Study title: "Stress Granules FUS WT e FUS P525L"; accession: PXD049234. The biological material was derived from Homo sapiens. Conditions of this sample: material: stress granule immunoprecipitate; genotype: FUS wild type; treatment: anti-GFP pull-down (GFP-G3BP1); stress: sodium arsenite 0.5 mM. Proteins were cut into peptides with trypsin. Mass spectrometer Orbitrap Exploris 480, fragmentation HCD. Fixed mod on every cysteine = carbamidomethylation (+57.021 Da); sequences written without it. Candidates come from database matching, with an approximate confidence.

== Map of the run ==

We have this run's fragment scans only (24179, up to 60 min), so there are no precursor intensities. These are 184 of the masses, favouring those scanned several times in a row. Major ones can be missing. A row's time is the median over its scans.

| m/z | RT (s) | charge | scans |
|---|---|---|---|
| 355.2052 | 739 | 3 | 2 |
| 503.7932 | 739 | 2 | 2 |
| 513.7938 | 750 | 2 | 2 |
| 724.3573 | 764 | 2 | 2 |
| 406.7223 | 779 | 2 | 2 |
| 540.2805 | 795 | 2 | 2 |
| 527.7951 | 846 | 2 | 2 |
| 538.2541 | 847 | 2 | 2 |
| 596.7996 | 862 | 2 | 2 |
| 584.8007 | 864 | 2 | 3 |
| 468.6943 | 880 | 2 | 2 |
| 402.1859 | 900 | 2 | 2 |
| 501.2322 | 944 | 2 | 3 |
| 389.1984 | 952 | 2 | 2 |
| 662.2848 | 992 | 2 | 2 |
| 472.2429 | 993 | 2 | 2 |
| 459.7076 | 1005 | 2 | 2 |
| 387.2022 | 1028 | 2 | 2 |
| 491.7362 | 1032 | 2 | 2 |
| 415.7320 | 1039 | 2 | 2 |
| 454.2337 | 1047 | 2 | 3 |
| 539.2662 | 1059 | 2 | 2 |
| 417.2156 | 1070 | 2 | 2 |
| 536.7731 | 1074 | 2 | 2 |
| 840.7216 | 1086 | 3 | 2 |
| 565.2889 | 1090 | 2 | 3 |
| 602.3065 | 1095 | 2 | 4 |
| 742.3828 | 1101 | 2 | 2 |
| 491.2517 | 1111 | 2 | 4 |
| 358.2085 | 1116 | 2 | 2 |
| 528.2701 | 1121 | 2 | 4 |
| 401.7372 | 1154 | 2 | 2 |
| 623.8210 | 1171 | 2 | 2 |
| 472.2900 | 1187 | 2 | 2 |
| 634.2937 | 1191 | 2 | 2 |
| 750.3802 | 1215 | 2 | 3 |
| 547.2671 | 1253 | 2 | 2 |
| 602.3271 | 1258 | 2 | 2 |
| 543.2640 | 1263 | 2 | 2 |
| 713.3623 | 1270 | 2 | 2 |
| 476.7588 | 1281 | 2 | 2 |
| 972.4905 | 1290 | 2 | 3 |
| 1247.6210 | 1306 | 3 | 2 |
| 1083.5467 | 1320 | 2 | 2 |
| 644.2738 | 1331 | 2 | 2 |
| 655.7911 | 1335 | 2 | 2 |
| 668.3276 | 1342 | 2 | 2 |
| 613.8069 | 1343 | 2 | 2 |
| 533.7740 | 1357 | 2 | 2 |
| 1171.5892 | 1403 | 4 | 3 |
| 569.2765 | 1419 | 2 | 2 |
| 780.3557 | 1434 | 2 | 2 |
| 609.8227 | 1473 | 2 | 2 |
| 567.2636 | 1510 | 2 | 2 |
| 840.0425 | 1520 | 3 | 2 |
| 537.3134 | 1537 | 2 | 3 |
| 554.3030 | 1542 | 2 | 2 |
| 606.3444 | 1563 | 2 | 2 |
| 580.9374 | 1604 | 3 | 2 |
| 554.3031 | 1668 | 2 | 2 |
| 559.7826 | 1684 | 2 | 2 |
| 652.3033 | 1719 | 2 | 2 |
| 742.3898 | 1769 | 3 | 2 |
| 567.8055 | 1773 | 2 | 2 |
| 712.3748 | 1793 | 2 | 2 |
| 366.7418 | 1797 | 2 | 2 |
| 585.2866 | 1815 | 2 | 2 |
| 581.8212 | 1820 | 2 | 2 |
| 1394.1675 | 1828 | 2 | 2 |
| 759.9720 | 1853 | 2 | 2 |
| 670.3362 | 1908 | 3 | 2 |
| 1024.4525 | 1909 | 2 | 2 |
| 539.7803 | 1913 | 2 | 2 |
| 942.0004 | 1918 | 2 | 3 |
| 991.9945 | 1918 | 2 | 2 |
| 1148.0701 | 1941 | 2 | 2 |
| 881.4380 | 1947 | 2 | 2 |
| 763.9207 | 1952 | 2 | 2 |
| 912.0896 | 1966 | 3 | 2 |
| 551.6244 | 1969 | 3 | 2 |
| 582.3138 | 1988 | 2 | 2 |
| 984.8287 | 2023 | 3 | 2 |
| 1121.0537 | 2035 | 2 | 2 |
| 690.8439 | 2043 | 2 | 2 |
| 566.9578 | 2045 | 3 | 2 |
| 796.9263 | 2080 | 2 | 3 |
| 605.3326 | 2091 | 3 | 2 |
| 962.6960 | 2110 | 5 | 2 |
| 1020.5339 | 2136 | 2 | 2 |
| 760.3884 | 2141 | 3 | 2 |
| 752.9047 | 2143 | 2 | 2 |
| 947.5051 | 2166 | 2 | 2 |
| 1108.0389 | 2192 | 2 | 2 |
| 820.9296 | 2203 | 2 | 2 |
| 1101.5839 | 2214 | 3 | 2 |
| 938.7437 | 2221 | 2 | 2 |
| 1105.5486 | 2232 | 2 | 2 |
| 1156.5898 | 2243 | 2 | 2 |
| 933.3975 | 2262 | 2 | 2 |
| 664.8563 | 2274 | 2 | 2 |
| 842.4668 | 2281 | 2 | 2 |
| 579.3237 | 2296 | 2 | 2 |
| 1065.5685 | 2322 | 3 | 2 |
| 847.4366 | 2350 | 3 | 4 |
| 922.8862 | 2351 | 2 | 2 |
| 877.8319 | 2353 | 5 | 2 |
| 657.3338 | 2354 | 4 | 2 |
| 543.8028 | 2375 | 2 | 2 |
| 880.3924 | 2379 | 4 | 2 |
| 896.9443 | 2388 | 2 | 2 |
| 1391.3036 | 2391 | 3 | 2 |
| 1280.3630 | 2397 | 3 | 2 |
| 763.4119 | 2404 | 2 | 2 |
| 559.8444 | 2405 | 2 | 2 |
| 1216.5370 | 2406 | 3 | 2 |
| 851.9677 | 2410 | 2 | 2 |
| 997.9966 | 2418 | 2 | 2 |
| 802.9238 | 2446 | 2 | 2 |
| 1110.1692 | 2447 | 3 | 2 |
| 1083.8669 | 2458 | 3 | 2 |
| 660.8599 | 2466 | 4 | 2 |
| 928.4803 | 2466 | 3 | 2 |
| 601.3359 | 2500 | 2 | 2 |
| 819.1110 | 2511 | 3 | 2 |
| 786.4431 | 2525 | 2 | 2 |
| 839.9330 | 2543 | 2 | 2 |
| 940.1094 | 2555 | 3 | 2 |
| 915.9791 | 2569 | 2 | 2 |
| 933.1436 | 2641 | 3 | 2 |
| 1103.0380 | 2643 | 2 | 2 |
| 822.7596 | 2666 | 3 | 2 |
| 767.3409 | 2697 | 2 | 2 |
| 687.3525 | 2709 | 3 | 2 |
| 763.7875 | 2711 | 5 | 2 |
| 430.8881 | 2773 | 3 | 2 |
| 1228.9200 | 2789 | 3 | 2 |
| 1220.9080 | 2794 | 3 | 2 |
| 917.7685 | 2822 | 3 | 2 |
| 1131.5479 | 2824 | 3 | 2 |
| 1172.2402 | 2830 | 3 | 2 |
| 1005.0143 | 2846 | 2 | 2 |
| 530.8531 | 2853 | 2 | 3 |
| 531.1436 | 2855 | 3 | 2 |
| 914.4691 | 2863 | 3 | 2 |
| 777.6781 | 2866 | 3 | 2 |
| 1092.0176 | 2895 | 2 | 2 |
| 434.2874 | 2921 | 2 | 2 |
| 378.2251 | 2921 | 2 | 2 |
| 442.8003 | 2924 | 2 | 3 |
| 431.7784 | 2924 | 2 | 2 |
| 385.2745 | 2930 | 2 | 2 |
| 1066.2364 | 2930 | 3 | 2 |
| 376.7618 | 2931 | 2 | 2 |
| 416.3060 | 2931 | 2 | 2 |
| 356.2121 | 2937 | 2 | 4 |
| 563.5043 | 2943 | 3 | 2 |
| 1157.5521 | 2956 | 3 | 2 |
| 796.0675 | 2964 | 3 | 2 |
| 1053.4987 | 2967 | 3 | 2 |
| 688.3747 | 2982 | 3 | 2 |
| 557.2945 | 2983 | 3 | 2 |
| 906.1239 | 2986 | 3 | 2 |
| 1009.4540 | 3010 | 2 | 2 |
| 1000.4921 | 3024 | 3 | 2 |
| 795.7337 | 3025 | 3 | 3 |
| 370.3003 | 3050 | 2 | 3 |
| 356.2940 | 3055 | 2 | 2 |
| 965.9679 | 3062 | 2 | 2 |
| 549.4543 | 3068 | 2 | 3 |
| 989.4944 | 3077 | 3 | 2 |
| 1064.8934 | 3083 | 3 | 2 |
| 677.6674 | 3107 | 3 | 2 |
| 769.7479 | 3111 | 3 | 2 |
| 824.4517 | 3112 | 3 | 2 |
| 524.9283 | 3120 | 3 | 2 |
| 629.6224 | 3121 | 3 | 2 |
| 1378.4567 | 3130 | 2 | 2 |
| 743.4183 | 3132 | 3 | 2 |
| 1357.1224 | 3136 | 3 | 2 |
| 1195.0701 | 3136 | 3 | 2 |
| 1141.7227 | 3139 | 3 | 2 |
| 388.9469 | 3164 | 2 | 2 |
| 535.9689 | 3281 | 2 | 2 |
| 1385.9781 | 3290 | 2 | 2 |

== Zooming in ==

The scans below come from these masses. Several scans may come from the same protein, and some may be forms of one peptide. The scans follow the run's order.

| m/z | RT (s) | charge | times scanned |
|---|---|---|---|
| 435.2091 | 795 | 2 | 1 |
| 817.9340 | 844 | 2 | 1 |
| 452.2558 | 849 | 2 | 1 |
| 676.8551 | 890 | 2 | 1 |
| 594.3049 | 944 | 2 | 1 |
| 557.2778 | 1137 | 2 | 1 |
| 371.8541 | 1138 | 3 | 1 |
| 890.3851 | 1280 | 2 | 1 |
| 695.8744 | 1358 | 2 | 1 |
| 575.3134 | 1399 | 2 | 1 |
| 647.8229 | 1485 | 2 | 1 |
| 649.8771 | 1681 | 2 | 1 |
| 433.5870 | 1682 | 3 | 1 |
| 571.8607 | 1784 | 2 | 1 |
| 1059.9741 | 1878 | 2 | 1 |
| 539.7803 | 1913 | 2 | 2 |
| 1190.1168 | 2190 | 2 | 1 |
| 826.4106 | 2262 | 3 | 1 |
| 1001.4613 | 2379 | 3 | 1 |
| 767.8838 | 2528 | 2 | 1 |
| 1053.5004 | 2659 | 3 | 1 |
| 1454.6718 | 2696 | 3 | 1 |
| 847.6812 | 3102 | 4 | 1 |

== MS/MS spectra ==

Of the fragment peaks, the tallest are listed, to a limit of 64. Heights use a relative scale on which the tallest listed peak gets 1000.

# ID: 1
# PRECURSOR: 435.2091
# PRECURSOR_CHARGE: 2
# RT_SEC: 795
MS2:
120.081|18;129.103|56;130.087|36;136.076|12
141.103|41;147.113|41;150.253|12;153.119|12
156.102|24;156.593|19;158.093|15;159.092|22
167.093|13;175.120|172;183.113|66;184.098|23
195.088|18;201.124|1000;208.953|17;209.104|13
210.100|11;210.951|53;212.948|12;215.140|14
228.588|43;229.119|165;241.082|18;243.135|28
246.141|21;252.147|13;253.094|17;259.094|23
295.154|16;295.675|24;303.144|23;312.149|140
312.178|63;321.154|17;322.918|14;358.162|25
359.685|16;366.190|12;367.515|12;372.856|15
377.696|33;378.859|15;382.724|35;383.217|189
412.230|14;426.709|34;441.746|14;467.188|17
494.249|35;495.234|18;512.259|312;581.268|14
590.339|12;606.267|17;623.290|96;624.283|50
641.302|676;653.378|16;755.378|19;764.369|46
Assignment: DLEEAHR 0.99
Peak assignments:
ion	m/z
y1-17	158.093
y1	175.120
a2	201.124
internal AH	209.104
internal LE-28	215.140
b2	229.119
internal EE-18	241.082
internal LE	243.135
internal EE	259.094
y2-17	295.154
y5-18^2+	312.149
y2	312.178
y5^2+	321.154
b3	358.162
y3-17	366.190
y6^2+	377.696
y3	383.217
internal EEAH	467.188
y4-18	494.249
y4-17	495.234
y4	512.259
y5-18	623.290
y5	641.302

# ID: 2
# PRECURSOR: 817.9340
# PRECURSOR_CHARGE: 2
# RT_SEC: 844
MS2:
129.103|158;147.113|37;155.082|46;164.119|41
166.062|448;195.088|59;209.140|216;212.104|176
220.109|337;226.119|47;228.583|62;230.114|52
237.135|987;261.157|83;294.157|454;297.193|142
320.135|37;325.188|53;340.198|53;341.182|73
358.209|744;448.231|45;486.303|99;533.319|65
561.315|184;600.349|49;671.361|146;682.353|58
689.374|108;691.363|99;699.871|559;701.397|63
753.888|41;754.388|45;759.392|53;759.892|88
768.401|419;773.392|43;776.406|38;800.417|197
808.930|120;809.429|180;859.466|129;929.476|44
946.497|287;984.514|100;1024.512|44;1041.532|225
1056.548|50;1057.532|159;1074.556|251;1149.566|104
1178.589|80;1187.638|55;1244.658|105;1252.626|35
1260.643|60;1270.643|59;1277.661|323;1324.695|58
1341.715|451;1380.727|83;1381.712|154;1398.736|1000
Assignment: VHGPGIQSGTTNKPNK 0.99
Peak assignments:
ion	m/z
y1-18	129.103
y1	147.113
internal GP	155.082
internal HG	195.088
a2	209.140
internal PN	212.104
b2	237.135
y2	261.157
b3	294.157
internal GPGI	325.188
y3-18	340.198
y3-17	341.182
y3	358.209
b5	448.231
y4	486.303
a6	533.319
b6	561.315
y5	600.349
y13^2+	671.361
b7	689.374
y14-17^2+	691.363
y14^2+	699.871
y6	701.397
y15-17^2+	759.892
y15^2+	768.401
b8	776.406
precursor-18^2+	808.930
precursor-17^2+	809.429
y8	859.466
y9-17	929.476
y9	946.497
y10-18	1056.548
y10-17	1057.532
y10	1074.556
b12	1149.566
y11	1187.638
y12	1244.658
b13-17	1260.643
b13	1277.661
y13-17	1324.695
y13	1341.715
y14-18	1380.727
y14-17	1381.712
y14	1398.736

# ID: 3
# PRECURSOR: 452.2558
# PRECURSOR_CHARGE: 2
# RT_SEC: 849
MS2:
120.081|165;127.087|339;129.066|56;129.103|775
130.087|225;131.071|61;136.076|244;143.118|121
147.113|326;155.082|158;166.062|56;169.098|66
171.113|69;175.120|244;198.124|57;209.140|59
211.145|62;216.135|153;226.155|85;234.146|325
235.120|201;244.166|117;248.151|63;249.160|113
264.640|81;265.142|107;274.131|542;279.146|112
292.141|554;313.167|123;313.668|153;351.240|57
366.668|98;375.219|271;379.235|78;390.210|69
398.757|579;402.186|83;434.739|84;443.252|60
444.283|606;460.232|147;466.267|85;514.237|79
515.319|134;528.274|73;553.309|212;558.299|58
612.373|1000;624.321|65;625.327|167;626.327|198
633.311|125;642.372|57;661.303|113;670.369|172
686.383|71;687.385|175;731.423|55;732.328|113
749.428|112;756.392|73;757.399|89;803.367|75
Assignment: GPHPAPLSK 0.99
Peak assignments:
ion	m/z
a2	127.087
y1-18	129.103
y1-17	130.087
y1	147.113
b2	155.082
internal PA	169.098
internal PL	211.145
y2-18	216.135
y2	234.146
internal PH	235.120
y5-18^2+	249.160
b3-18	274.131
b6^2+	279.146
b3	292.141
y7^2+	375.219
internal PAPL	379.235
precursor-18^2+	443.252
y4	444.283
b5	460.232
internal PAPLS	466.267
y5	515.319
y6	612.373
a7	642.372
b7	670.369
y7-18	731.423
y7	749.428
b8	757.399

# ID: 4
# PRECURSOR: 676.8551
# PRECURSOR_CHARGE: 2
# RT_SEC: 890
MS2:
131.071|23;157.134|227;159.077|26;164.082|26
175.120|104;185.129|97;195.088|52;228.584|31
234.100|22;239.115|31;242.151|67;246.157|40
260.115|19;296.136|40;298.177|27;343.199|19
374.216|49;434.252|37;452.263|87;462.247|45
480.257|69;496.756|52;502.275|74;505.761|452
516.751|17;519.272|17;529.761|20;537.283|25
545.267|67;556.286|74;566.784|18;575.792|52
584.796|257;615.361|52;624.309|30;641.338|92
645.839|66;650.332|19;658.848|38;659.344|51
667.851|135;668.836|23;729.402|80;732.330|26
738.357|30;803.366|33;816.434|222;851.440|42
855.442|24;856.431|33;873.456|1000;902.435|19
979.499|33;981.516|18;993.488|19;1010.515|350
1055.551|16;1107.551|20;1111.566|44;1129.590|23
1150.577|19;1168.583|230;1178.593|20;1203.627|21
Assignment: AIGTHGSNIQQAR 0.99
Peak assignments:
ion	m/z
a2	157.134
internal GT	159.077
y1	175.120
b2	185.129
internal HG	195.088
internal TH	239.115
b3	242.151
y2	246.157
internal GTH	296.136
b4	343.199
y3	374.216
a5	452.263
b5-18	462.247
b5	480.257
y9-18^2+	496.756
y4	502.275
y9^2+	505.761
b6-18	519.272
b6	537.283
y10^2+	556.286
y11-18^2+	575.792
y11^2+	584.796
y5	615.361
b7	624.309
y12^2+	641.338
precursor-18^2+	667.851
y6	729.402
b8	738.357
y7	816.434
b9	851.440
y8-18	855.442
y8-17	856.431
y8	873.456
b10	979.499
y9-17	993.488
y9	1010.515
b11	1107.551
y10	1111.566
y11-18	1150.577
y11	1168.583
b12	1178.593

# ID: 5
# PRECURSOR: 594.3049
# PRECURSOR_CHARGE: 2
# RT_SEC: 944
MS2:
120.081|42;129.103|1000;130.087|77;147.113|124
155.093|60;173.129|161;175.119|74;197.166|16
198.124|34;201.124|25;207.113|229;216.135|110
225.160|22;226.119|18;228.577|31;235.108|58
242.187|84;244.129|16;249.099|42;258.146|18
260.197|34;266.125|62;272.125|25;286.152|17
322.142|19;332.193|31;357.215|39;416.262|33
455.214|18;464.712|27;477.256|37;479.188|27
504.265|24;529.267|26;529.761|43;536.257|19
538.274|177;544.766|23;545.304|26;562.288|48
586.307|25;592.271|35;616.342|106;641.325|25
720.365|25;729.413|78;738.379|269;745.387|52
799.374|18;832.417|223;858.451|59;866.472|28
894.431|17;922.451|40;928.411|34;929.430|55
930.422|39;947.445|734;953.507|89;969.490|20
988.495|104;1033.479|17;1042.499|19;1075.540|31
Assignment: SFSKPHDELK 0.99
Peak assignments:
ion	m/z
Imm-F	120.081
y1-18	129.103
y1-17	130.087
y1	147.113
a2	207.113
b2	235.108
y2-18	242.187
y2	260.197
b3	322.142
b8^2+	464.712
y8^2+	477.256
internal PHDE	479.188
y4	504.265
internal PHDEL	592.271
y5	641.325
y6-18	720.365
y6	738.379
b7	799.374
y7	866.472
b8	928.411
y8	953.507

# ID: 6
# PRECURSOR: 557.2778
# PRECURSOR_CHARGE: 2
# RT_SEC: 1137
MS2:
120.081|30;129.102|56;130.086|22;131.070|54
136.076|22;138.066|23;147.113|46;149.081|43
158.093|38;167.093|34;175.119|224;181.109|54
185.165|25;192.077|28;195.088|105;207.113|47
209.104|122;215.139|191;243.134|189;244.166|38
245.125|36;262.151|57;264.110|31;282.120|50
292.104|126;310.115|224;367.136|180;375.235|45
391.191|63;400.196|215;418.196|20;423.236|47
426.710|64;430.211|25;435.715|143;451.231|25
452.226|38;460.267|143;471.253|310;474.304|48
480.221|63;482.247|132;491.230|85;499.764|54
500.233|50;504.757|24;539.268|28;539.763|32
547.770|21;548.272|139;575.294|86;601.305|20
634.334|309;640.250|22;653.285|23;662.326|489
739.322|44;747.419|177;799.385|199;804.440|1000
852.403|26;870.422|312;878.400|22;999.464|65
Assignment: DGHGICVISR 0.99
Peak assignments:
ion	m/z
y1-17	158.093
internal GH-28	167.093
y1	175.119
internal GH	195.088
y2-17	245.125
y2	262.151
a3	282.120
b3-18	292.104
b3	310.115
b4	367.136
y3	375.235
b8^2+	426.710
internal GICV	430.211
a5	452.226
y8^2+	471.253
y4	474.304
b5	480.221
y9^2+	499.764
precursor-18^2+	548.272
y5	634.334
b6	640.250
b7	739.322
y6	747.419
y7	804.440
b8	852.403

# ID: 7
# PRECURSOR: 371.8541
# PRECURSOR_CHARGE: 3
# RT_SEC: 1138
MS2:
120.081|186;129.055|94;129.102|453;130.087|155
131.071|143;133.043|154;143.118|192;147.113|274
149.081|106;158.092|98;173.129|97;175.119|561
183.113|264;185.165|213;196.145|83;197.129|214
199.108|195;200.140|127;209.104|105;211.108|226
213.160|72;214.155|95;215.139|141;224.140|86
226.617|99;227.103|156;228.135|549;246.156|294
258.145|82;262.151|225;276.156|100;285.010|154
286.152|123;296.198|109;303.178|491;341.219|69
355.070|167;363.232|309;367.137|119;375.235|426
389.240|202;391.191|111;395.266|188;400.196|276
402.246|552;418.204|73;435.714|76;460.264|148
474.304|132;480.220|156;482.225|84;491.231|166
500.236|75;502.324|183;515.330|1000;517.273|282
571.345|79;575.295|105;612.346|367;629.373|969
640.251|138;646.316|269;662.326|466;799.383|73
Same neutral mass as scan 6, at another charge and at about the same time. Shared peaks include that scan's b4, b5, b6, y1, y2, y3 and y4.
Assignment: DGHGICVISR 0.90
Peak assignments:
ion	m/z
Imm-C(cam)	133.043
y1-17	158.092
y1	175.119
y2	262.151
b4	367.137
y3	375.235
y4	474.304
b5	480.220
b6	640.251

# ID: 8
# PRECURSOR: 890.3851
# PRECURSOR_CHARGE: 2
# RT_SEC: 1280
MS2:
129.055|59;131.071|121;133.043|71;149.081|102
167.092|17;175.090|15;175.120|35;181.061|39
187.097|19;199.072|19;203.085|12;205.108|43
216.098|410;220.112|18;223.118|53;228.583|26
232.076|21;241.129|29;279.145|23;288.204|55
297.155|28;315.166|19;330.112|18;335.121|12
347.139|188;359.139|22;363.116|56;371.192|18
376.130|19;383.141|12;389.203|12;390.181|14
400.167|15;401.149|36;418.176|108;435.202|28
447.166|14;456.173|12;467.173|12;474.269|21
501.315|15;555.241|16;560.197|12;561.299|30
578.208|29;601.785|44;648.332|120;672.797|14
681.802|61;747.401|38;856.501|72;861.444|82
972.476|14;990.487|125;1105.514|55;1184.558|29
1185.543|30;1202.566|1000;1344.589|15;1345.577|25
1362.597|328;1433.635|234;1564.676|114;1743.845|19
Assignment: SQMACPDENVSSGELR 0.99
Peak assignments:
ion	m/z
Imm-C(cam)	133.043
internal MA-28	175.090
y1	175.120
b2-17	199.072
internal MA	203.085
b2	216.098
internal AC	232.076
y2	288.204
b3-17	330.112
b3	347.139
internal MAC	363.116
a4	390.181
b4-18	400.167
b4-17	401.149
b4	418.176
internal PDEN	456.173
y4	474.269
internal PDENV	555.241
b5-18	560.197
y5	561.299
b5	578.208
y11^2+	601.785
y6	648.332
y12-18^2+	672.797
y12^2+	681.802
y7	747.401
y8	861.444
y9-18	972.476
y9	990.487
y10	1105.514
y11-18	1184.558
y11-17	1185.543
y11	1202.566
y12-18	1344.589
y12-17	1345.577
y12	1362.597
y13	1433.635
y14	1564.676

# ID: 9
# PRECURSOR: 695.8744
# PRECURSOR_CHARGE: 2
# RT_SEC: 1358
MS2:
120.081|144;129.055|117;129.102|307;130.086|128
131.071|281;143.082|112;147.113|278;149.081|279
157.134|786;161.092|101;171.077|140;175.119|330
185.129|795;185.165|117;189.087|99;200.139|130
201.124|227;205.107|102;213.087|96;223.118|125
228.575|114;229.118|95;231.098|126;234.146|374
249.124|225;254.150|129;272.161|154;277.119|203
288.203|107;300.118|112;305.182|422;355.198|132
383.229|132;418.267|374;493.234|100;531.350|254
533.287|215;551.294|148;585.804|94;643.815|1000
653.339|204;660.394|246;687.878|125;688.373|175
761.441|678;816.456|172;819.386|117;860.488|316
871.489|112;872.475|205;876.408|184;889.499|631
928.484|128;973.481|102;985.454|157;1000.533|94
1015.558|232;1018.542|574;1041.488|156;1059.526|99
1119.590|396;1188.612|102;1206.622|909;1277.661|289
Assignment: LASTEQTELLASK 0.99
Peak assignments:
ion	m/z
y1-18	129.102
y1-17	130.086
y1	147.113
a2	157.134
internal ST-28	161.092
internal ST-18	171.077
b2	185.129
internal ST	189.087
internal TE-18	213.087
internal TE	231.098
y2	234.146
b3-18	254.150
b3	272.161
y3	305.182
b4-18	355.198
y4	418.267
y5	531.350
y10-18^2+	551.294
y6	660.394
y7	761.441
y8-18	871.489
y8-17	872.475
y8	889.499
b9	973.481
y9-18	1000.533
y9	1018.542
y10	1119.590
y11-18	1188.612
y11	1206.622
y12	1277.661

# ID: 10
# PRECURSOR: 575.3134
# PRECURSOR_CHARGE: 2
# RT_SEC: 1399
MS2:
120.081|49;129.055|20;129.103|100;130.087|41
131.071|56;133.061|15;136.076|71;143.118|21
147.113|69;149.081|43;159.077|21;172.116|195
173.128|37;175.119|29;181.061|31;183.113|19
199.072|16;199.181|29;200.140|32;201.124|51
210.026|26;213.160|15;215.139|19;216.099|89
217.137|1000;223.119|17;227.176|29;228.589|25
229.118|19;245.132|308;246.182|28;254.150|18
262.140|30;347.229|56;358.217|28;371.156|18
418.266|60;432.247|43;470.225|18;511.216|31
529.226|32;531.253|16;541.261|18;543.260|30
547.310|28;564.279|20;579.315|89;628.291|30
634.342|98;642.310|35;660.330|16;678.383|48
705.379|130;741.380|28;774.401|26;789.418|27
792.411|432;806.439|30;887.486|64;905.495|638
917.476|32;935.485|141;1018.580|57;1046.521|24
Assignment: MILSASEATVK 0.99
Peak assignments:
ion	m/z
y1-18	129.103
y1-17	130.087
y1	147.113
internal SA	159.077
internal LS-28	173.128
internal LS-18	183.113
internal IL-28	199.181
internal LS	201.124
a2	217.137
internal IL	227.176
b2	245.132
y2	246.182
y3	347.229
b3	358.217
y4	418.266
y5	547.310
y6	634.342
y7	705.379
y8-18	774.401
y8	792.411
y9-18	887.486
y9	905.495
y10	1018.580

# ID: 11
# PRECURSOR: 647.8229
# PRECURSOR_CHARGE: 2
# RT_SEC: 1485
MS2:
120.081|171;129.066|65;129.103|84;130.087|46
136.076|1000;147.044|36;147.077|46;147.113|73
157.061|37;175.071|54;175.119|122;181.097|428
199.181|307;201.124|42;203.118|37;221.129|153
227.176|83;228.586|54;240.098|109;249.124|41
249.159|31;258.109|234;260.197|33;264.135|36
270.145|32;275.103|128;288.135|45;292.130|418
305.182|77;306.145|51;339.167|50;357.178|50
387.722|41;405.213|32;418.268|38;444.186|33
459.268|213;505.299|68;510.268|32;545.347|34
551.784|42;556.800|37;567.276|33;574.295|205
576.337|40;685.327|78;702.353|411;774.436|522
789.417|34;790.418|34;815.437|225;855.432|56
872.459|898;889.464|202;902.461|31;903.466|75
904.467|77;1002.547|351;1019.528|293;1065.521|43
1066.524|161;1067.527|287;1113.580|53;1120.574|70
Assignment: SSTFGLQDGNLR 0.99
Peak assignments:
ion	m/z
Imm-F	120.081
a2	147.077
b2-18	157.061
b2	175.071
y1	175.119
b3-18	258.109
internal TFG-18	288.135
internal TFG	306.145
internal LQD	357.178
y4	459.268
y9^2+	510.268
y10-18^2+	551.784
y5	574.295
y6-17	685.327
y6	702.353
y7	815.437
y8-17	855.432
y8	872.459
y9	1019.528
y10	1120.574

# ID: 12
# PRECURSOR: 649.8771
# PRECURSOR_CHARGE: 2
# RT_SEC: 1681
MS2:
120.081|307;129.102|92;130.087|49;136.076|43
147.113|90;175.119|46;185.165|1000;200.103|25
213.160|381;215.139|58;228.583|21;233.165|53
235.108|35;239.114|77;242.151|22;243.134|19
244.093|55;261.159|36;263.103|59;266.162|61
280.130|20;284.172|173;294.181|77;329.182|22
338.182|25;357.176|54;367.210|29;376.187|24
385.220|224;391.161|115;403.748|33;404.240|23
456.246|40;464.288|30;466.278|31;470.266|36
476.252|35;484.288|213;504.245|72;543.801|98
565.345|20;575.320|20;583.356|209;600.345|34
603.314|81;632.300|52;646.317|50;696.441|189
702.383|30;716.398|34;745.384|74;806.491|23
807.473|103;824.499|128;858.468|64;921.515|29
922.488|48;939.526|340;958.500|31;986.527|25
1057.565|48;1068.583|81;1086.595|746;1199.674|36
Assignment: VIFDQLVVTHK 0.99
Peak assignments:
ion	m/z
Imm-F	120.081
y1-18	129.102
y1-17	130.087
y1	147.113
a2	185.165
b2	213.160
internal IF-28	233.165
internal FD-28	235.108
internal TH	239.114
internal QL	242.151
internal DQ	244.093
internal IF	261.159
internal FD	263.103
y2-18	266.162
y2	284.172
internal VTH	338.182
internal DQL	357.176
y3-18	367.210
internal IFD	376.187
y3	385.220
internal FDQ	391.161
y7-18^2+	403.748
y7-17^2+	404.240
internal DQLV	456.246
y4-18	466.278
y8^2+	470.266
y4	484.288
internal IFDQ	504.245
y9^2+	543.801
y5-18	565.345
a5	575.320
y5	583.356
y10^2+	600.345
b5	603.314
y6	696.441
b6	716.398
y7-18	806.491
y7-17	807.473
y7	824.499
y8-18	921.515
y8	939.526
y9-18	1068.583
y9	1086.595
y10	1199.674

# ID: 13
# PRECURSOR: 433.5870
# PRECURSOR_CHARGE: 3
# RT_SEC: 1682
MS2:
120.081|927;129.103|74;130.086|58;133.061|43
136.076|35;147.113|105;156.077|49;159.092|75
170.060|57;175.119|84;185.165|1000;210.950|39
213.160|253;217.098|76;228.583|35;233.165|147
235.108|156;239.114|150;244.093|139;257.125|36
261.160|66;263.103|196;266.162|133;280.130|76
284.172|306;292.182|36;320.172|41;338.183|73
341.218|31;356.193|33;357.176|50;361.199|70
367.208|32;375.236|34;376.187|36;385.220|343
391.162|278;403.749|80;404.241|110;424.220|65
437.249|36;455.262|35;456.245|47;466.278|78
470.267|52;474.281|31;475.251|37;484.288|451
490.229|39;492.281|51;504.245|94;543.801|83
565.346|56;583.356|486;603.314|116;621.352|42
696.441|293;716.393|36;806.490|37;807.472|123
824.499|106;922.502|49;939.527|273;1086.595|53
The same neutral mass as scan 12, in a different charge state and at about the same time. Shared peaks include scan 12's y4, y5, y6, y7, y8, y8^2+, y9 and y9^2+.
Assignment: VIFDQLVVTHK 0.99
Peak assignments:
ion	m/z
Imm-F	120.081
y1-18	129.103
y1-17	130.086
y1	147.113
a2	185.165
b2	213.160
internal IF-28	233.165
internal FD-28	235.108
internal TH	239.114
internal DQ	244.093
internal IF	261.160
internal FD	263.103
y2-18	266.162
y2	284.172
y5^2+	292.182
internal VTH-18	320.172
internal VTH	338.183
internal QLV	341.218
internal DQL	357.176
y3-18	367.208
internal IFD	376.187
y3	385.220
internal FDQ	391.162
y7-18^2+	403.749
y7-17^2+	404.241
internal VVTH	437.249
internal DQLV	456.245
y4-18	466.278
y8^2+	470.267
b4	475.251
y4	484.288
internal IFDQ	504.245
y9^2+	543.801
y5-18	565.346
y5	583.356
b5	603.314
y6	696.441
b6	716.393
y7-18	806.490
y7-17	807.472
y7	824.499
y8-17	922.502
y8	939.527
y9	1086.595

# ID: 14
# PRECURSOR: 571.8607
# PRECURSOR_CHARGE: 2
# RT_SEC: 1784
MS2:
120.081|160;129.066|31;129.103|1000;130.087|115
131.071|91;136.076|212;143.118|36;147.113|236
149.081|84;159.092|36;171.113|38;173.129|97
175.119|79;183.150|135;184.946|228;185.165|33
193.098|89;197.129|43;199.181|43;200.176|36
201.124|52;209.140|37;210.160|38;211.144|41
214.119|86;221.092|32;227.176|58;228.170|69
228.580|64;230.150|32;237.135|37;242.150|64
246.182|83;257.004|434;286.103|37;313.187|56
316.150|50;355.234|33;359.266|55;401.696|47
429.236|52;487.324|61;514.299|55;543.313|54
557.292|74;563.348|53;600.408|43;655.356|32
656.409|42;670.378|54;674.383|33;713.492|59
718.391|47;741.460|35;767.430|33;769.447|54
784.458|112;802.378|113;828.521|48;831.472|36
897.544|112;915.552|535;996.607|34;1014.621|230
Assignment: KVSDLIQLVK 0.99
Peak assignments:
ion	m/z
y1-18	129.103
y1-17	130.087
y1	147.113
a2	200.176
b2-18	210.160
b2-17	211.144
b2	228.170
y2	246.182
internal SDL	316.150
internal LIQ	355.234
y3	359.266
internal SDLI	429.236
y4	487.324
b5	543.313
precursor-17^2+	563.348
y5	600.408
y6	713.492
b7-17	767.430
b7	784.458
y7	828.521
b8	897.544
y8	915.552
b9	996.607
y9	1014.621

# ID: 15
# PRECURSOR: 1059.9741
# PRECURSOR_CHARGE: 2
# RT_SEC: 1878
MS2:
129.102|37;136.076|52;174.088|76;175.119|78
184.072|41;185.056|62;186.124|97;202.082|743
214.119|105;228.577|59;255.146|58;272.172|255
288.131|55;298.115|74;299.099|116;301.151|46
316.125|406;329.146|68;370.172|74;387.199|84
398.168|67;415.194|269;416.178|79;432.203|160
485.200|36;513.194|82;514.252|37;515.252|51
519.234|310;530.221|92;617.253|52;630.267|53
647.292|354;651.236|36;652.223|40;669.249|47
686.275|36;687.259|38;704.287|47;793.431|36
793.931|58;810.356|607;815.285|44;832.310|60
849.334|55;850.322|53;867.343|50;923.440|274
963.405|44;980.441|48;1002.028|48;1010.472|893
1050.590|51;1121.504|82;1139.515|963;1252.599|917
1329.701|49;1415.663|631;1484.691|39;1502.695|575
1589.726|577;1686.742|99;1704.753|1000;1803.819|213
Assignment: NSNVDSSYLESLYQSCPR 0.99
Peak assignments:
ion	m/z
Imm-Y	136.076
a2	174.088
y1	175.119
b2-18	184.072
b2-17	185.056
internal NV-28	186.124
b2	202.082
internal NV	214.119
y2-17	255.146
y2	272.172
a3	288.131
b3-18	298.115
b3-17	299.099
internal SNV	301.151
b3	316.125
internal NVD	329.146
a4	387.199
b4-17	398.168
b4	415.194
internal SNVD	416.178
y3	432.203
b5-17	513.194
y4	519.234
b5	530.221
b6	617.253
y5-17	630.267
y5	647.292
b7-18	686.275
b7-17	687.259
b7	704.287
y6	810.356
b8-18	849.334
b8-17	850.322
b8	867.343
y7	923.440
b9-17	963.405
b9	980.441
y8	1010.472
y9-18	1121.504
y9	1139.515
y10	1252.599
y11	1415.663
y12-18	1484.691
y12	1502.695
y13	1589.726
y14-18	1686.742
y14	1704.753
y15	1803.819

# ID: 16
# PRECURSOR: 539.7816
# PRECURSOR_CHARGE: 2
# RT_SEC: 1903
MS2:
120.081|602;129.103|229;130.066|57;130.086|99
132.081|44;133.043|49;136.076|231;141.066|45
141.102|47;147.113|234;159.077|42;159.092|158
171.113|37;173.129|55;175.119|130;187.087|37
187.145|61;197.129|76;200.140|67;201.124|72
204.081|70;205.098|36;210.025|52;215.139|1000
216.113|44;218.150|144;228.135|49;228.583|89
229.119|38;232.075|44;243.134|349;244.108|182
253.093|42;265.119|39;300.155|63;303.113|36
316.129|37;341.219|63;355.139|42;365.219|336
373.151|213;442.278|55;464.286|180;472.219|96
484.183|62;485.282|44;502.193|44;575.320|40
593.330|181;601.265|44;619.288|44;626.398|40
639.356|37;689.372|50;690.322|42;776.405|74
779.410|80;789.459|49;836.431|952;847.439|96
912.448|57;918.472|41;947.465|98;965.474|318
Assignment: LEGWEVFAK 0.99
Peak assignments:
ion	m/z
Imm-F	120.081
y1-18	129.103
y1-17	130.086
y1	147.113
Imm-W	159.092
y2-18	200.140
y2-17	201.124
a2	215.139
internal GW-28	216.113
y2	218.150
internal EV	229.119
b2	243.134
internal GW	244.108
b3	300.155
internal WE	316.129
internal EGW-18	355.139
y3	365.219
internal EGW	373.151
y4	464.286
internal GWEV	472.219
internal EGWE	502.193
y5-18	575.320
y5	593.330
y6	779.410
y7	836.431
y8-18	947.465
y8	965.474

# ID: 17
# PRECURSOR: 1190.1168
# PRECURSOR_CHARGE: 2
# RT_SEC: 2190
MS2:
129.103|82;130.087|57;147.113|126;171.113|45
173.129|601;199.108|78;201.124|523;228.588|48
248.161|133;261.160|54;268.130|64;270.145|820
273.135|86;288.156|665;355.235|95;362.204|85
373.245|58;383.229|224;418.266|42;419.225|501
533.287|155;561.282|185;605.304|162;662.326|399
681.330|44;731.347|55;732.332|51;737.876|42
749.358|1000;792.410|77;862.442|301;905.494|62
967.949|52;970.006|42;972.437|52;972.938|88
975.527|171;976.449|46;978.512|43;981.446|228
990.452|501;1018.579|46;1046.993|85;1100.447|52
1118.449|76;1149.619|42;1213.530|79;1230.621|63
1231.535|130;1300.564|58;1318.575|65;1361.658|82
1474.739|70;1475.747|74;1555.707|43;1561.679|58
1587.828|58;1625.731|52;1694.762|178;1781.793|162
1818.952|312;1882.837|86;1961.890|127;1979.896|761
Relative to scan 10, this peptide measures about 1229.61 Da heavier. The peaks in common include that scan's y1, y4, y8, y9 and y10. Moved by the same mass: scan 10's b2 to 1474.739 (b12 here), b3 to 1587.828 (b13 here).
Assignment: IFYHPETTQLMILSASEATVK 0.90
Peak assignments:
ion	m/z
y1-18	129.103
y1-17	130.087
y1	147.113
b2	261.160
y4	418.266
a4	533.287
b4	561.282
b11^2+	681.330
b12^2+	737.876
y8	792.410
y9	905.494
y18^2+	978.512
y10	1018.579
y11	1149.619
b10	1230.621
b11	1361.658
b12	1474.739
b12 isotope	1475.747
b13	1587.828
y17	1818.952

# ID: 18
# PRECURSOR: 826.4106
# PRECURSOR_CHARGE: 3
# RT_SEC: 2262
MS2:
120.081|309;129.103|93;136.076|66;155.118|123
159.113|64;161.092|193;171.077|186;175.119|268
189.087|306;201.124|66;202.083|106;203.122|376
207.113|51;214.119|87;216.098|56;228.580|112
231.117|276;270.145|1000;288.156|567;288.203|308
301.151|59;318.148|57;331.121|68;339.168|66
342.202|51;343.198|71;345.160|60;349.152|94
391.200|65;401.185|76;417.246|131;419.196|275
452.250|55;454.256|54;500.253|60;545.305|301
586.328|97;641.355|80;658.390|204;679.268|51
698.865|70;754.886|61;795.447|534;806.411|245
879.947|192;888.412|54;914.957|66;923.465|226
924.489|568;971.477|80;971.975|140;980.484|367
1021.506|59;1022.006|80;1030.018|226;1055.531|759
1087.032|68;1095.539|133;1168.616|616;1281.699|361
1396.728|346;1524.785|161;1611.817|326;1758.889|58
Assignment: TSVMVNSFSQDLLMEHIQEIR 0.99
Peak assignments:
ion	m/z
Imm-F	120.081
a2	161.092
b2-18	171.077
y1	175.119
b2	189.087
internal NS	202.083
internal VM-28	203.122
internal VN	214.119
internal SQ	216.098
internal VM	231.117
b3-18	270.145
b3	288.156
y2	288.203
internal VNS	301.151
internal SVM	318.148
internal DLL	342.202
internal MVN	345.160
internal NSF	349.152
a4	391.200
b4-18	401.185
y3	417.246
b4	419.196
b5-18	500.253
y4	545.305
y10^2+	641.355
y5	658.390
y11^2+	698.865
y6	795.447
y13^2+	806.411
y14^2+	879.947
y15-17^2+	914.957
y15^2+	923.465
y7	924.489
y16-18^2+	971.477
y16-17^2+	971.975
y16^2+	980.484
y17-17^2+	1021.506
y17-17^2+ isotope	1022.006
y17^2+	1030.018
y8	1055.531
y18-17^2+	1087.032
y18^2+	1095.539
y9	1168.616
y10	1281.699
y11	1396.728
y12	1524.785
y13	1611.817
y14	1758.889

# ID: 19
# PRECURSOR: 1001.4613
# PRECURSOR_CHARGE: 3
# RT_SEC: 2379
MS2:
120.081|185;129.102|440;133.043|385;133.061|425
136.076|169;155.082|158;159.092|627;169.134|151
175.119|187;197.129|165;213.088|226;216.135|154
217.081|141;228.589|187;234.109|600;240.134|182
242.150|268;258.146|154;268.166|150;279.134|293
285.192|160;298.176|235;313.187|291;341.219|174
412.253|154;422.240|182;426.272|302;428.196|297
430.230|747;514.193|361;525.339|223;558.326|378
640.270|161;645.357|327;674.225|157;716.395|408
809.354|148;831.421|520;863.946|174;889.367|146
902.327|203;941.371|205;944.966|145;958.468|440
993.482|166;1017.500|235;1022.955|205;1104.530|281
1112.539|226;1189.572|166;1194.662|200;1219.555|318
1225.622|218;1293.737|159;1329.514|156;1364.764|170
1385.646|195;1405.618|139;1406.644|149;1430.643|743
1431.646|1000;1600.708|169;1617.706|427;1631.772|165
Assignment: ALGALVDSCAPGLCPDWDSWDASKPVTN 0.99
Peak assignments:
ion	m/z
Imm-C(cam)	133.043
y1	133.061
internal PG	155.082
Imm-W	159.092
internal PV-28	169.134
internal PV	197.129
internal PD	213.088
internal SK	216.135
y2-17	217.081
y2	234.109
b3	242.150
internal PGL	268.166
a4	285.192
internal PVT	298.176
b4	313.187
internal GALV	341.219
internal SKPV	412.253
b5	426.272
internal PGLC	428.196
y4	430.230
internal PDWD	514.193
b6	525.339
y5	558.326
y6	645.357
y7	716.395
y14^2+	809.354
y8	831.421
y15^2+	889.367
b10	958.468
y9	1017.500
y18^2+	1022.955
y10	1104.530
b12	1112.539
y11	1219.555
b13	1225.622
b14	1385.646
y14-17	1600.708
y14	1617.706

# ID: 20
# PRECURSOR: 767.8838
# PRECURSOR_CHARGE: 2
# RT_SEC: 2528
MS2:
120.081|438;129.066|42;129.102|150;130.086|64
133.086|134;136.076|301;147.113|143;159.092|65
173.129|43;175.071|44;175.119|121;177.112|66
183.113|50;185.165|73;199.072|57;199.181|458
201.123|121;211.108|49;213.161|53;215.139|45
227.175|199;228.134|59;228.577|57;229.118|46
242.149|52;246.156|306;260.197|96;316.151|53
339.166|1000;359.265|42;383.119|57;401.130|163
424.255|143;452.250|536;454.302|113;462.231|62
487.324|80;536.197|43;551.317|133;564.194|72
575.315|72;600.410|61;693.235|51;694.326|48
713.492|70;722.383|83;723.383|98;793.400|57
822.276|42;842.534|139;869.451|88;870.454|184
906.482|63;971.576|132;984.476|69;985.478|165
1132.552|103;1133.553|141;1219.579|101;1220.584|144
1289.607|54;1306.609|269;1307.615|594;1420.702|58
Assignment: [Gln->pyro-Glu]-QSSDYEELIQVLK 0.99
Peak assignments:
ion	m/z
y1-18	129.102
y1-17	130.086
Imm-Y	136.076
y1	147.113
b2	199.072
y2	260.197
y3	359.265
b4-18	383.119
b4	401.130
y4	487.324
a5	536.197
b5	564.194
y5	600.410
b6	693.235
y6	713.492
b7	822.276
y7	842.534
y8	971.576

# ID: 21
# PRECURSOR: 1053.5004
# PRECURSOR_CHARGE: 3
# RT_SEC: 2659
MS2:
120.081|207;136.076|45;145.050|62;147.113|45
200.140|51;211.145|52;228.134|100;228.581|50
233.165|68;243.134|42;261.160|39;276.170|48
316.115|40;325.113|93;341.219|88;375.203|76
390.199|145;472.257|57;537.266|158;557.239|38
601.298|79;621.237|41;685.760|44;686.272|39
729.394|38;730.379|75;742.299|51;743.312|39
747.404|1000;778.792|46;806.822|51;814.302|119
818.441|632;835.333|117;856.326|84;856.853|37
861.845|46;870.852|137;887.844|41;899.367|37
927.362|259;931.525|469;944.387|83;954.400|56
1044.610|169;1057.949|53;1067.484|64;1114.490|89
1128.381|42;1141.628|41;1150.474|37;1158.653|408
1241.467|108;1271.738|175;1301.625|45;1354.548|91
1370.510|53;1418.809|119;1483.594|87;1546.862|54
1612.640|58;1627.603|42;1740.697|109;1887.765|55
Assignment: ISDCDGAHAPGCLEEGAFINLLAPLFNEK 0.99
Peak assignments:
ion	m/z
Imm-F	120.081
y1	147.113
internal IN-28	200.140
internal PL	211.145
internal IN	228.134
internal FI-28	233.165
internal LE	243.134
internal FI	261.160
internal EEG	316.115
internal INL	341.219
internal FIN	375.203
y3	390.199
internal PLFN	472.257
y4	537.266
internal PGCLE	557.239
internal PLFNE	601.298
b12^2+	621.237
y6-18	729.394
y6-17	730.379
b14^2+	742.299
y6	747.404
b15^2+	806.822
y7	818.441
b16^2+	835.333
b8	856.326
b17-18^2+	861.845
b17^2+	870.852
a9	899.367
b9	927.362
y8	931.525
b18^2+	944.387
y9	1044.610
b20^2+	1057.949
b21^2+	1114.490
y10-17	1141.628
y10	1158.653
b12	1241.467
y11	1271.738
b13	1354.548
y12	1418.809
b14	1483.594
y14	1546.862
b15	1612.640
b17	1740.697
b18	1887.765

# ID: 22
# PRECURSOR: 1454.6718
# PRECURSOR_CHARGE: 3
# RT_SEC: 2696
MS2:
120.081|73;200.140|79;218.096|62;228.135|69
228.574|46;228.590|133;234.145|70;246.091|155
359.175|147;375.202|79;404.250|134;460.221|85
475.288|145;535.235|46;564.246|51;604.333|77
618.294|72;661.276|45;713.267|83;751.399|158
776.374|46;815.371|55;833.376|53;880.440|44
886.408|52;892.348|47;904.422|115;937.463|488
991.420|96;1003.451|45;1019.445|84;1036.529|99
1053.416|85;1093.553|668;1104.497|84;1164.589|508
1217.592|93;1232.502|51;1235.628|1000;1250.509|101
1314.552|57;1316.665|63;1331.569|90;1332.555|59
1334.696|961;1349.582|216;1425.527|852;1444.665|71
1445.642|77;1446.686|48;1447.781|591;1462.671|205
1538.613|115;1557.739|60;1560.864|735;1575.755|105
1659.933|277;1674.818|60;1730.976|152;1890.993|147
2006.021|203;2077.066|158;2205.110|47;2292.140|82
Assignment: NLFCLQLDEVNVGAHEISNILDSQLLPCDSSEADEMER via the M+1 peak 0.85
Peak assignments:
ion	m/z
Imm-F	120.081
a2	200.140
b2	228.135
b3	375.202
b4	535.235
y4	564.246
y12^2+	713.267
b6	776.374
y17^2+	991.420
y9	1053.416
y19^2+	1104.497
y12	1425.527
y13	1538.613

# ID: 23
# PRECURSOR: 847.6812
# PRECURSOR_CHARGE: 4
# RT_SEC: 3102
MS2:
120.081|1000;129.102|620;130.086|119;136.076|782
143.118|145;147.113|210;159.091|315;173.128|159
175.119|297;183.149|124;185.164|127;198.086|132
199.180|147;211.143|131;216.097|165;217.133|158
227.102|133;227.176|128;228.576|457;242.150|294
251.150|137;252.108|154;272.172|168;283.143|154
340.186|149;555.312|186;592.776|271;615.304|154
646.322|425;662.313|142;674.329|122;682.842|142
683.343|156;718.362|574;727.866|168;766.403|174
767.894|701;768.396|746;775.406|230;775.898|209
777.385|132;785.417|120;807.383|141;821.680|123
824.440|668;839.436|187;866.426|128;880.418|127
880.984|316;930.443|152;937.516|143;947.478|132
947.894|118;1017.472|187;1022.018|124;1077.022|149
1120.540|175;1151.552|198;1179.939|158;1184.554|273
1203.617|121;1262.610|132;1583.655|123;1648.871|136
Assignment: NHELSGLNKEELAVLLLQSDPFFM[Oxidation]PEICK 0.90
Peak assignments:
ion	m/z
Imm-F	120.081
y1-18	129.102
y1-17	130.086
y1	147.113
b2	252.108
internal PEI	340.186
y9^2+	592.776
y5	646.322
b12-17^2+	674.329
b12^2+	682.842
b12^2+ isotope	683.343
b13^2+	718.362
b14^2+	767.894
b14^2+ isotope	768.396
b15^2+	824.440
b16^2+	880.984
b17^2+	937.516
y9-64	1120.540
y9	1184.554

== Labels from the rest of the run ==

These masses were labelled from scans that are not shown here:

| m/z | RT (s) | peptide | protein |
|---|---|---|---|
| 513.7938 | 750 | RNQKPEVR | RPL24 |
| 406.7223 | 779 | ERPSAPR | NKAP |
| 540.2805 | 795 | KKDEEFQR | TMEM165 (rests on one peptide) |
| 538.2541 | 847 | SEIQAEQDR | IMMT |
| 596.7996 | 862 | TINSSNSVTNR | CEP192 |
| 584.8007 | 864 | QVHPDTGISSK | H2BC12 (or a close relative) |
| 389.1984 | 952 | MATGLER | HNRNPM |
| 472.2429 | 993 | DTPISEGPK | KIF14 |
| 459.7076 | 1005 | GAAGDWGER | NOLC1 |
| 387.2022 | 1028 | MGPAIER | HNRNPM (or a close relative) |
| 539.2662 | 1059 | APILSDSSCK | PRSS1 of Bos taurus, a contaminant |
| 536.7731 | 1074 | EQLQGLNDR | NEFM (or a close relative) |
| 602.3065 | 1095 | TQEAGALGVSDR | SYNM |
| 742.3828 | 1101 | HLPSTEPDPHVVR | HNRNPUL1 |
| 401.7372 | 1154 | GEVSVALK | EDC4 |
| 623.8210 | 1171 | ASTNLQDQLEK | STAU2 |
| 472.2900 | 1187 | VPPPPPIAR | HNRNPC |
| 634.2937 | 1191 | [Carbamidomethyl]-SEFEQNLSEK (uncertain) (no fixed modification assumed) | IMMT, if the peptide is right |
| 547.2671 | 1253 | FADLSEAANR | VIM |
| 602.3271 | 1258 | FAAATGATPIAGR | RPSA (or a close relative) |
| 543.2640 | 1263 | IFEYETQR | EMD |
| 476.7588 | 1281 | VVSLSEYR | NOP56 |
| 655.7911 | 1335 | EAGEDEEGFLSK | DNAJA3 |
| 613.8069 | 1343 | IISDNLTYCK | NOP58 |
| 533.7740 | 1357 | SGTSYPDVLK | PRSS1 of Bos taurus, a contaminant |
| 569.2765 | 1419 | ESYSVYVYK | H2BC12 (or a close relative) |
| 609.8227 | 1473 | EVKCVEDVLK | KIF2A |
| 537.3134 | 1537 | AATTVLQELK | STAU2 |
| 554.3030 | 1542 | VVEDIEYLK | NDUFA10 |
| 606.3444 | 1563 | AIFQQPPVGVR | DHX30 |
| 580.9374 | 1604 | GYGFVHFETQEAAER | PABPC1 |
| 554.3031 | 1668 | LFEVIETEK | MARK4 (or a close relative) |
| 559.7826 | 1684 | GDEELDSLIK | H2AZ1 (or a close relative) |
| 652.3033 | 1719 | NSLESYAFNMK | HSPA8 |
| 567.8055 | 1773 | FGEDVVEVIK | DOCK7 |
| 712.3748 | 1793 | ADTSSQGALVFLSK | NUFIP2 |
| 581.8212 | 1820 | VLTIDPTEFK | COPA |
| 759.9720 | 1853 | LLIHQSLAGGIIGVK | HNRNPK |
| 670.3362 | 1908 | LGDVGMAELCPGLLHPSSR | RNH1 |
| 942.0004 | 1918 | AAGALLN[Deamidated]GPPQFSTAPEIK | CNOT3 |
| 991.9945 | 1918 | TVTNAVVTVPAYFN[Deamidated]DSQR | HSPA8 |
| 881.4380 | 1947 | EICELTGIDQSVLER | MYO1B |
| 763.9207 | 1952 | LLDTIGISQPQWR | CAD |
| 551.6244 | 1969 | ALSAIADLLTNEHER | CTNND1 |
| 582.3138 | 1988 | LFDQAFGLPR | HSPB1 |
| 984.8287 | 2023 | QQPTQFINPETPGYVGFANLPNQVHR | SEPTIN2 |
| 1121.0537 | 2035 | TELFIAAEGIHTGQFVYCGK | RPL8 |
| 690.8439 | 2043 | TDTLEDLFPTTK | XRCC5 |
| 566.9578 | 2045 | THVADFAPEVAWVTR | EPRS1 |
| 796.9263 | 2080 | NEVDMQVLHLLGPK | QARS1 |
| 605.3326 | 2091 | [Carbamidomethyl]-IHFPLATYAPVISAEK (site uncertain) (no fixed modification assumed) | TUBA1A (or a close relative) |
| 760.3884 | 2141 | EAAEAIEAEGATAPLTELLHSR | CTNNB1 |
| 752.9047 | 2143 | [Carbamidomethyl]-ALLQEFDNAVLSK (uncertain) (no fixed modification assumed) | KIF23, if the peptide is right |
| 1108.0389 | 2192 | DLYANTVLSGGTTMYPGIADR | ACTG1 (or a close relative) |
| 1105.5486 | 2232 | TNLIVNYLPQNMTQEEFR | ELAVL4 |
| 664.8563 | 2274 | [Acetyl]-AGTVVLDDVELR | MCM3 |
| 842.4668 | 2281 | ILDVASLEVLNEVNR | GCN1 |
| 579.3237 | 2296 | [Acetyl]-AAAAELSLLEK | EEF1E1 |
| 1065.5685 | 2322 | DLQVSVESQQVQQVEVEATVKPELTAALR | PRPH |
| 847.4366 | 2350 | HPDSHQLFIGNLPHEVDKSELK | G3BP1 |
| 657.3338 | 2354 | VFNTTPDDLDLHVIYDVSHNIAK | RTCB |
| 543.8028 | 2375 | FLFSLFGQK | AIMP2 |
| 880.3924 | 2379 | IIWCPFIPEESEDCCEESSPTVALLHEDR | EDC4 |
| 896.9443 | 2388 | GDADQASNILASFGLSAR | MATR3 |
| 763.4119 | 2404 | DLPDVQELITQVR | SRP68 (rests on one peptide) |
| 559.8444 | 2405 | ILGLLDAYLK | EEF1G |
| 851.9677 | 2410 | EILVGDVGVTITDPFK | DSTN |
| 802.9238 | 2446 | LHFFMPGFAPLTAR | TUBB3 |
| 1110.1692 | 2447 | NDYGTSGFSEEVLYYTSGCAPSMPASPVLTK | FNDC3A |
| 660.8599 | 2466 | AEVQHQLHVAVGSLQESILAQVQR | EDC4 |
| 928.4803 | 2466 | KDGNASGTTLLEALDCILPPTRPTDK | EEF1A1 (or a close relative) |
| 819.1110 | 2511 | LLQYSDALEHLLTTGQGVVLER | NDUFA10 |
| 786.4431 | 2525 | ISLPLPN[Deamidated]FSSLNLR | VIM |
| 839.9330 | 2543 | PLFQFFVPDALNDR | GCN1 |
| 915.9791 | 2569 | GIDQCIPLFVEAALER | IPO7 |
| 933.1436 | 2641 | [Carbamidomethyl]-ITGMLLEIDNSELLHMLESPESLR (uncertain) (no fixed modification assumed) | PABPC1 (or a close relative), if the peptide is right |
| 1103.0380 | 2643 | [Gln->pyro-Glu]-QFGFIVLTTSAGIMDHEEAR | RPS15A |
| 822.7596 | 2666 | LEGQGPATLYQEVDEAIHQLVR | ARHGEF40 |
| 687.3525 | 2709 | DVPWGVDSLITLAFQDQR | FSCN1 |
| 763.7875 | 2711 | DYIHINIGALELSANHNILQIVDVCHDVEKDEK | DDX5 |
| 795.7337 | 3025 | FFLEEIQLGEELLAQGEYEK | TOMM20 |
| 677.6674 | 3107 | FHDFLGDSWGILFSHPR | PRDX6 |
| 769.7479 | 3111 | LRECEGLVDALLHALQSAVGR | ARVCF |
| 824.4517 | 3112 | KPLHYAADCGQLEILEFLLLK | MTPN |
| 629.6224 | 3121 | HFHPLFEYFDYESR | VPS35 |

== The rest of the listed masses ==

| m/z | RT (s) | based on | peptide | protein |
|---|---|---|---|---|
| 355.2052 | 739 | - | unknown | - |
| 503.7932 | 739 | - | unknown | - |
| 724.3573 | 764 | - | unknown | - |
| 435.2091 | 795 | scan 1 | DLEEAHR | CDK5RAP2 |
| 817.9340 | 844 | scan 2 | VHGPGIQSGTTNKPNK | FLNA |
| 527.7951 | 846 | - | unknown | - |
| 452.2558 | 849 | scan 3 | GPHPAPLSK | CDK5RAP2 |
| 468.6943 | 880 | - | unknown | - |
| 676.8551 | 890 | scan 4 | AIGTHGSNIQQAR | FXR1 |
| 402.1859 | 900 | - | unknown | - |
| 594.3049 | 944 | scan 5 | SFSKPHDELK | CDK5RAP2 |
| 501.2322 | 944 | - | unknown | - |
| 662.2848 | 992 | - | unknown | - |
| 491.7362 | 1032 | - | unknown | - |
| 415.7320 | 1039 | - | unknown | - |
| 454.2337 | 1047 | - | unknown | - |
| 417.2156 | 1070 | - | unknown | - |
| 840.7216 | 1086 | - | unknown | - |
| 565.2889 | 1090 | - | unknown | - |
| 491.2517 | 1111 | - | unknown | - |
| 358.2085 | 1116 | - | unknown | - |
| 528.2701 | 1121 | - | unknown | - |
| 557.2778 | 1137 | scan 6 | DGHGICVISR | CDK5RAP2 |
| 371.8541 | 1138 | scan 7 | DGHGICVISR | CDK5RAP2 |
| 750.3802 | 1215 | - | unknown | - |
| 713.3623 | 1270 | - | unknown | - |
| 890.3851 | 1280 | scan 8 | SQMACPDENVSSGELR | CDK5RAP2 |
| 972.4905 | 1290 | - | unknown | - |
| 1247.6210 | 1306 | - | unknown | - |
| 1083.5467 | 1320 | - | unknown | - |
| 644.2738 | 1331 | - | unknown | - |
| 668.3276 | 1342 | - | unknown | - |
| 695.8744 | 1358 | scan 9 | LASTEQTELLASK | CDK5RAP2 |
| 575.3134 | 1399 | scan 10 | MILSASEATVK | FXR1 |
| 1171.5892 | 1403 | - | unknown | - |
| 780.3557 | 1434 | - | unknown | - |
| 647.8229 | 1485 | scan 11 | SSTFGLQDGNLR | CHCHD6 |
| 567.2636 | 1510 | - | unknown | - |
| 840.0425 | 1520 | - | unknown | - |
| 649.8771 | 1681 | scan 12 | VIFDQLVVTHK | CDK5RAP2 |
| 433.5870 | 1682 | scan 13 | VIFDQLVVTHK | CDK5RAP2 |
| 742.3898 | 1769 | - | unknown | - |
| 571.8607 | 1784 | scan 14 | KVSDLIQLVK | CDK5RAP2 |
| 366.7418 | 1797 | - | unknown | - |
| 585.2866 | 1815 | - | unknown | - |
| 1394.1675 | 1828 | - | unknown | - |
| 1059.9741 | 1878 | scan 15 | NSNVDSSYLESLYQSCPR | ZC3HAV1 |
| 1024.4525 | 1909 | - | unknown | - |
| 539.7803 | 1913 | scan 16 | LEGWEVFAK | NDUFA11 |
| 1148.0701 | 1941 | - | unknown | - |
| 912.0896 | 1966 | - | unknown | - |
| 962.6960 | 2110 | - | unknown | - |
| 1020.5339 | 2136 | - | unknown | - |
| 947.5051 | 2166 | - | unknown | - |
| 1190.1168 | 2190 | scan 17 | IFYHPETTQLMILSASEATVK | FXR1 |
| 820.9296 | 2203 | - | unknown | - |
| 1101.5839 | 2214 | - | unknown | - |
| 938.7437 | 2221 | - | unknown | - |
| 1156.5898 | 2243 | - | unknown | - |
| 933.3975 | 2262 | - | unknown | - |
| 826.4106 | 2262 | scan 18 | TSVMVNSFSQDLLMEHIQEIR | CDK5RAP2 |
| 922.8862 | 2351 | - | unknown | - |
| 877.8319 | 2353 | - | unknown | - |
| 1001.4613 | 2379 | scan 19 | ALGALVDSCAPGLCPDWDSWDASKPVTN | FLNA |
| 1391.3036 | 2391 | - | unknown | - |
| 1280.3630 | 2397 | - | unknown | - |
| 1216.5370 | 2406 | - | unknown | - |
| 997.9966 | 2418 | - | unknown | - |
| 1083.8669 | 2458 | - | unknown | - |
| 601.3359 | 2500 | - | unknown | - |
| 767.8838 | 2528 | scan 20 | [Gln->pyro-Glu]-QSSDYEELIQVLK | CDK5RAP2 |
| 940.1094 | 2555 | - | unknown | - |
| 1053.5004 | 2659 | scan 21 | ISDCDGAHAPGCLEEGAFINLLAPLFNEK | CDK5RAP2 |
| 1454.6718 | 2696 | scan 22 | NLFCLQLDEVNVGAHEISNILDSQLLPCDSSEADEMER via the M+1 peak | STXBP4 |
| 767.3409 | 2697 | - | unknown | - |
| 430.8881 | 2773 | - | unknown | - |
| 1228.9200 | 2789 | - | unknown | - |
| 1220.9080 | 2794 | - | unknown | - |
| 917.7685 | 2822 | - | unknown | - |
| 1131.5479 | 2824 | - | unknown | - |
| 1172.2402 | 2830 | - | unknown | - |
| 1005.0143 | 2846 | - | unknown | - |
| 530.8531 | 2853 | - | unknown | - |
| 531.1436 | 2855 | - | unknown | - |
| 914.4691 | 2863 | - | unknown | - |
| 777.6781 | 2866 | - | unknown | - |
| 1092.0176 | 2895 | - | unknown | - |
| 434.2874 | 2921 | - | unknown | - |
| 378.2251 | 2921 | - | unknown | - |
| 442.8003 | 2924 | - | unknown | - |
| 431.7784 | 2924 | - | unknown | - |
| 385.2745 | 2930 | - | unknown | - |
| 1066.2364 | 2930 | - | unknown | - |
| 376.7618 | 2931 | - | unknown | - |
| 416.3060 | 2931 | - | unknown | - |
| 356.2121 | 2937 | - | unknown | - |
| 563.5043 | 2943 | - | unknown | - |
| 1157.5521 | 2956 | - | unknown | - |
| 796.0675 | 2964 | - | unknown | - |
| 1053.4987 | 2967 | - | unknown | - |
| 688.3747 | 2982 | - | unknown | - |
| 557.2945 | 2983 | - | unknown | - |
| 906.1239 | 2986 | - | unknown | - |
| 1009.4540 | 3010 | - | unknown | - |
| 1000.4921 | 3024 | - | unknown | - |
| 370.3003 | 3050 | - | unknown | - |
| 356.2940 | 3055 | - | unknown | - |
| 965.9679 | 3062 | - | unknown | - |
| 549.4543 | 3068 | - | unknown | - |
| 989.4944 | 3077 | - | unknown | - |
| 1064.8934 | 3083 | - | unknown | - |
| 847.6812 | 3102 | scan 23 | NHELSGLNKEELAVLLLQSDPFFM[Oxidation]PEICK | ZC3HAV1 |
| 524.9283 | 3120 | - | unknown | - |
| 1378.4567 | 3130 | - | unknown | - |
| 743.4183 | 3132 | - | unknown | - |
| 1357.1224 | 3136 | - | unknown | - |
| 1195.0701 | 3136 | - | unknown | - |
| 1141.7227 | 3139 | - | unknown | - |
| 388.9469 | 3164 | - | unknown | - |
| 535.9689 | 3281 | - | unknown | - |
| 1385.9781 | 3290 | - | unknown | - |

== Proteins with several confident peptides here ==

- Scans 1, 3, 5, 6, 7, 8, 9, 12, 13, 14, 18, 20 and 21: 11 peptides of CDK5 regulatory subunit-associated protein 2 (CDK5RAP2, Q96SN8). These scans cover residues 245-260, 421-427, 546-558, 656-665, 695-707, 756-784, 841-850, 1262-1271, 1383-1403, 1770-1778 and 1855-1865 of its 1893 residues.
- Scans 2 and 19: 2 peptides of Filamin-A (FLNA, P21333). These scans cover residues 197-224 and 1360-1375 of its 2647 residues.
- Scans 4, 10 and 17: 3 peptides of RNA-binding protein FXR1 (FXR1, P51114). These scans cover residues 159-179 and 233-245 of its 621 residues.
- Scans 15 and 23: 2 peptides of Zinc finger CCCH-type antiviral protein 1 (ZC3HAV1, Q7Z2W4). These scans cover residues 123-151 and 630-647 of its 902 residues.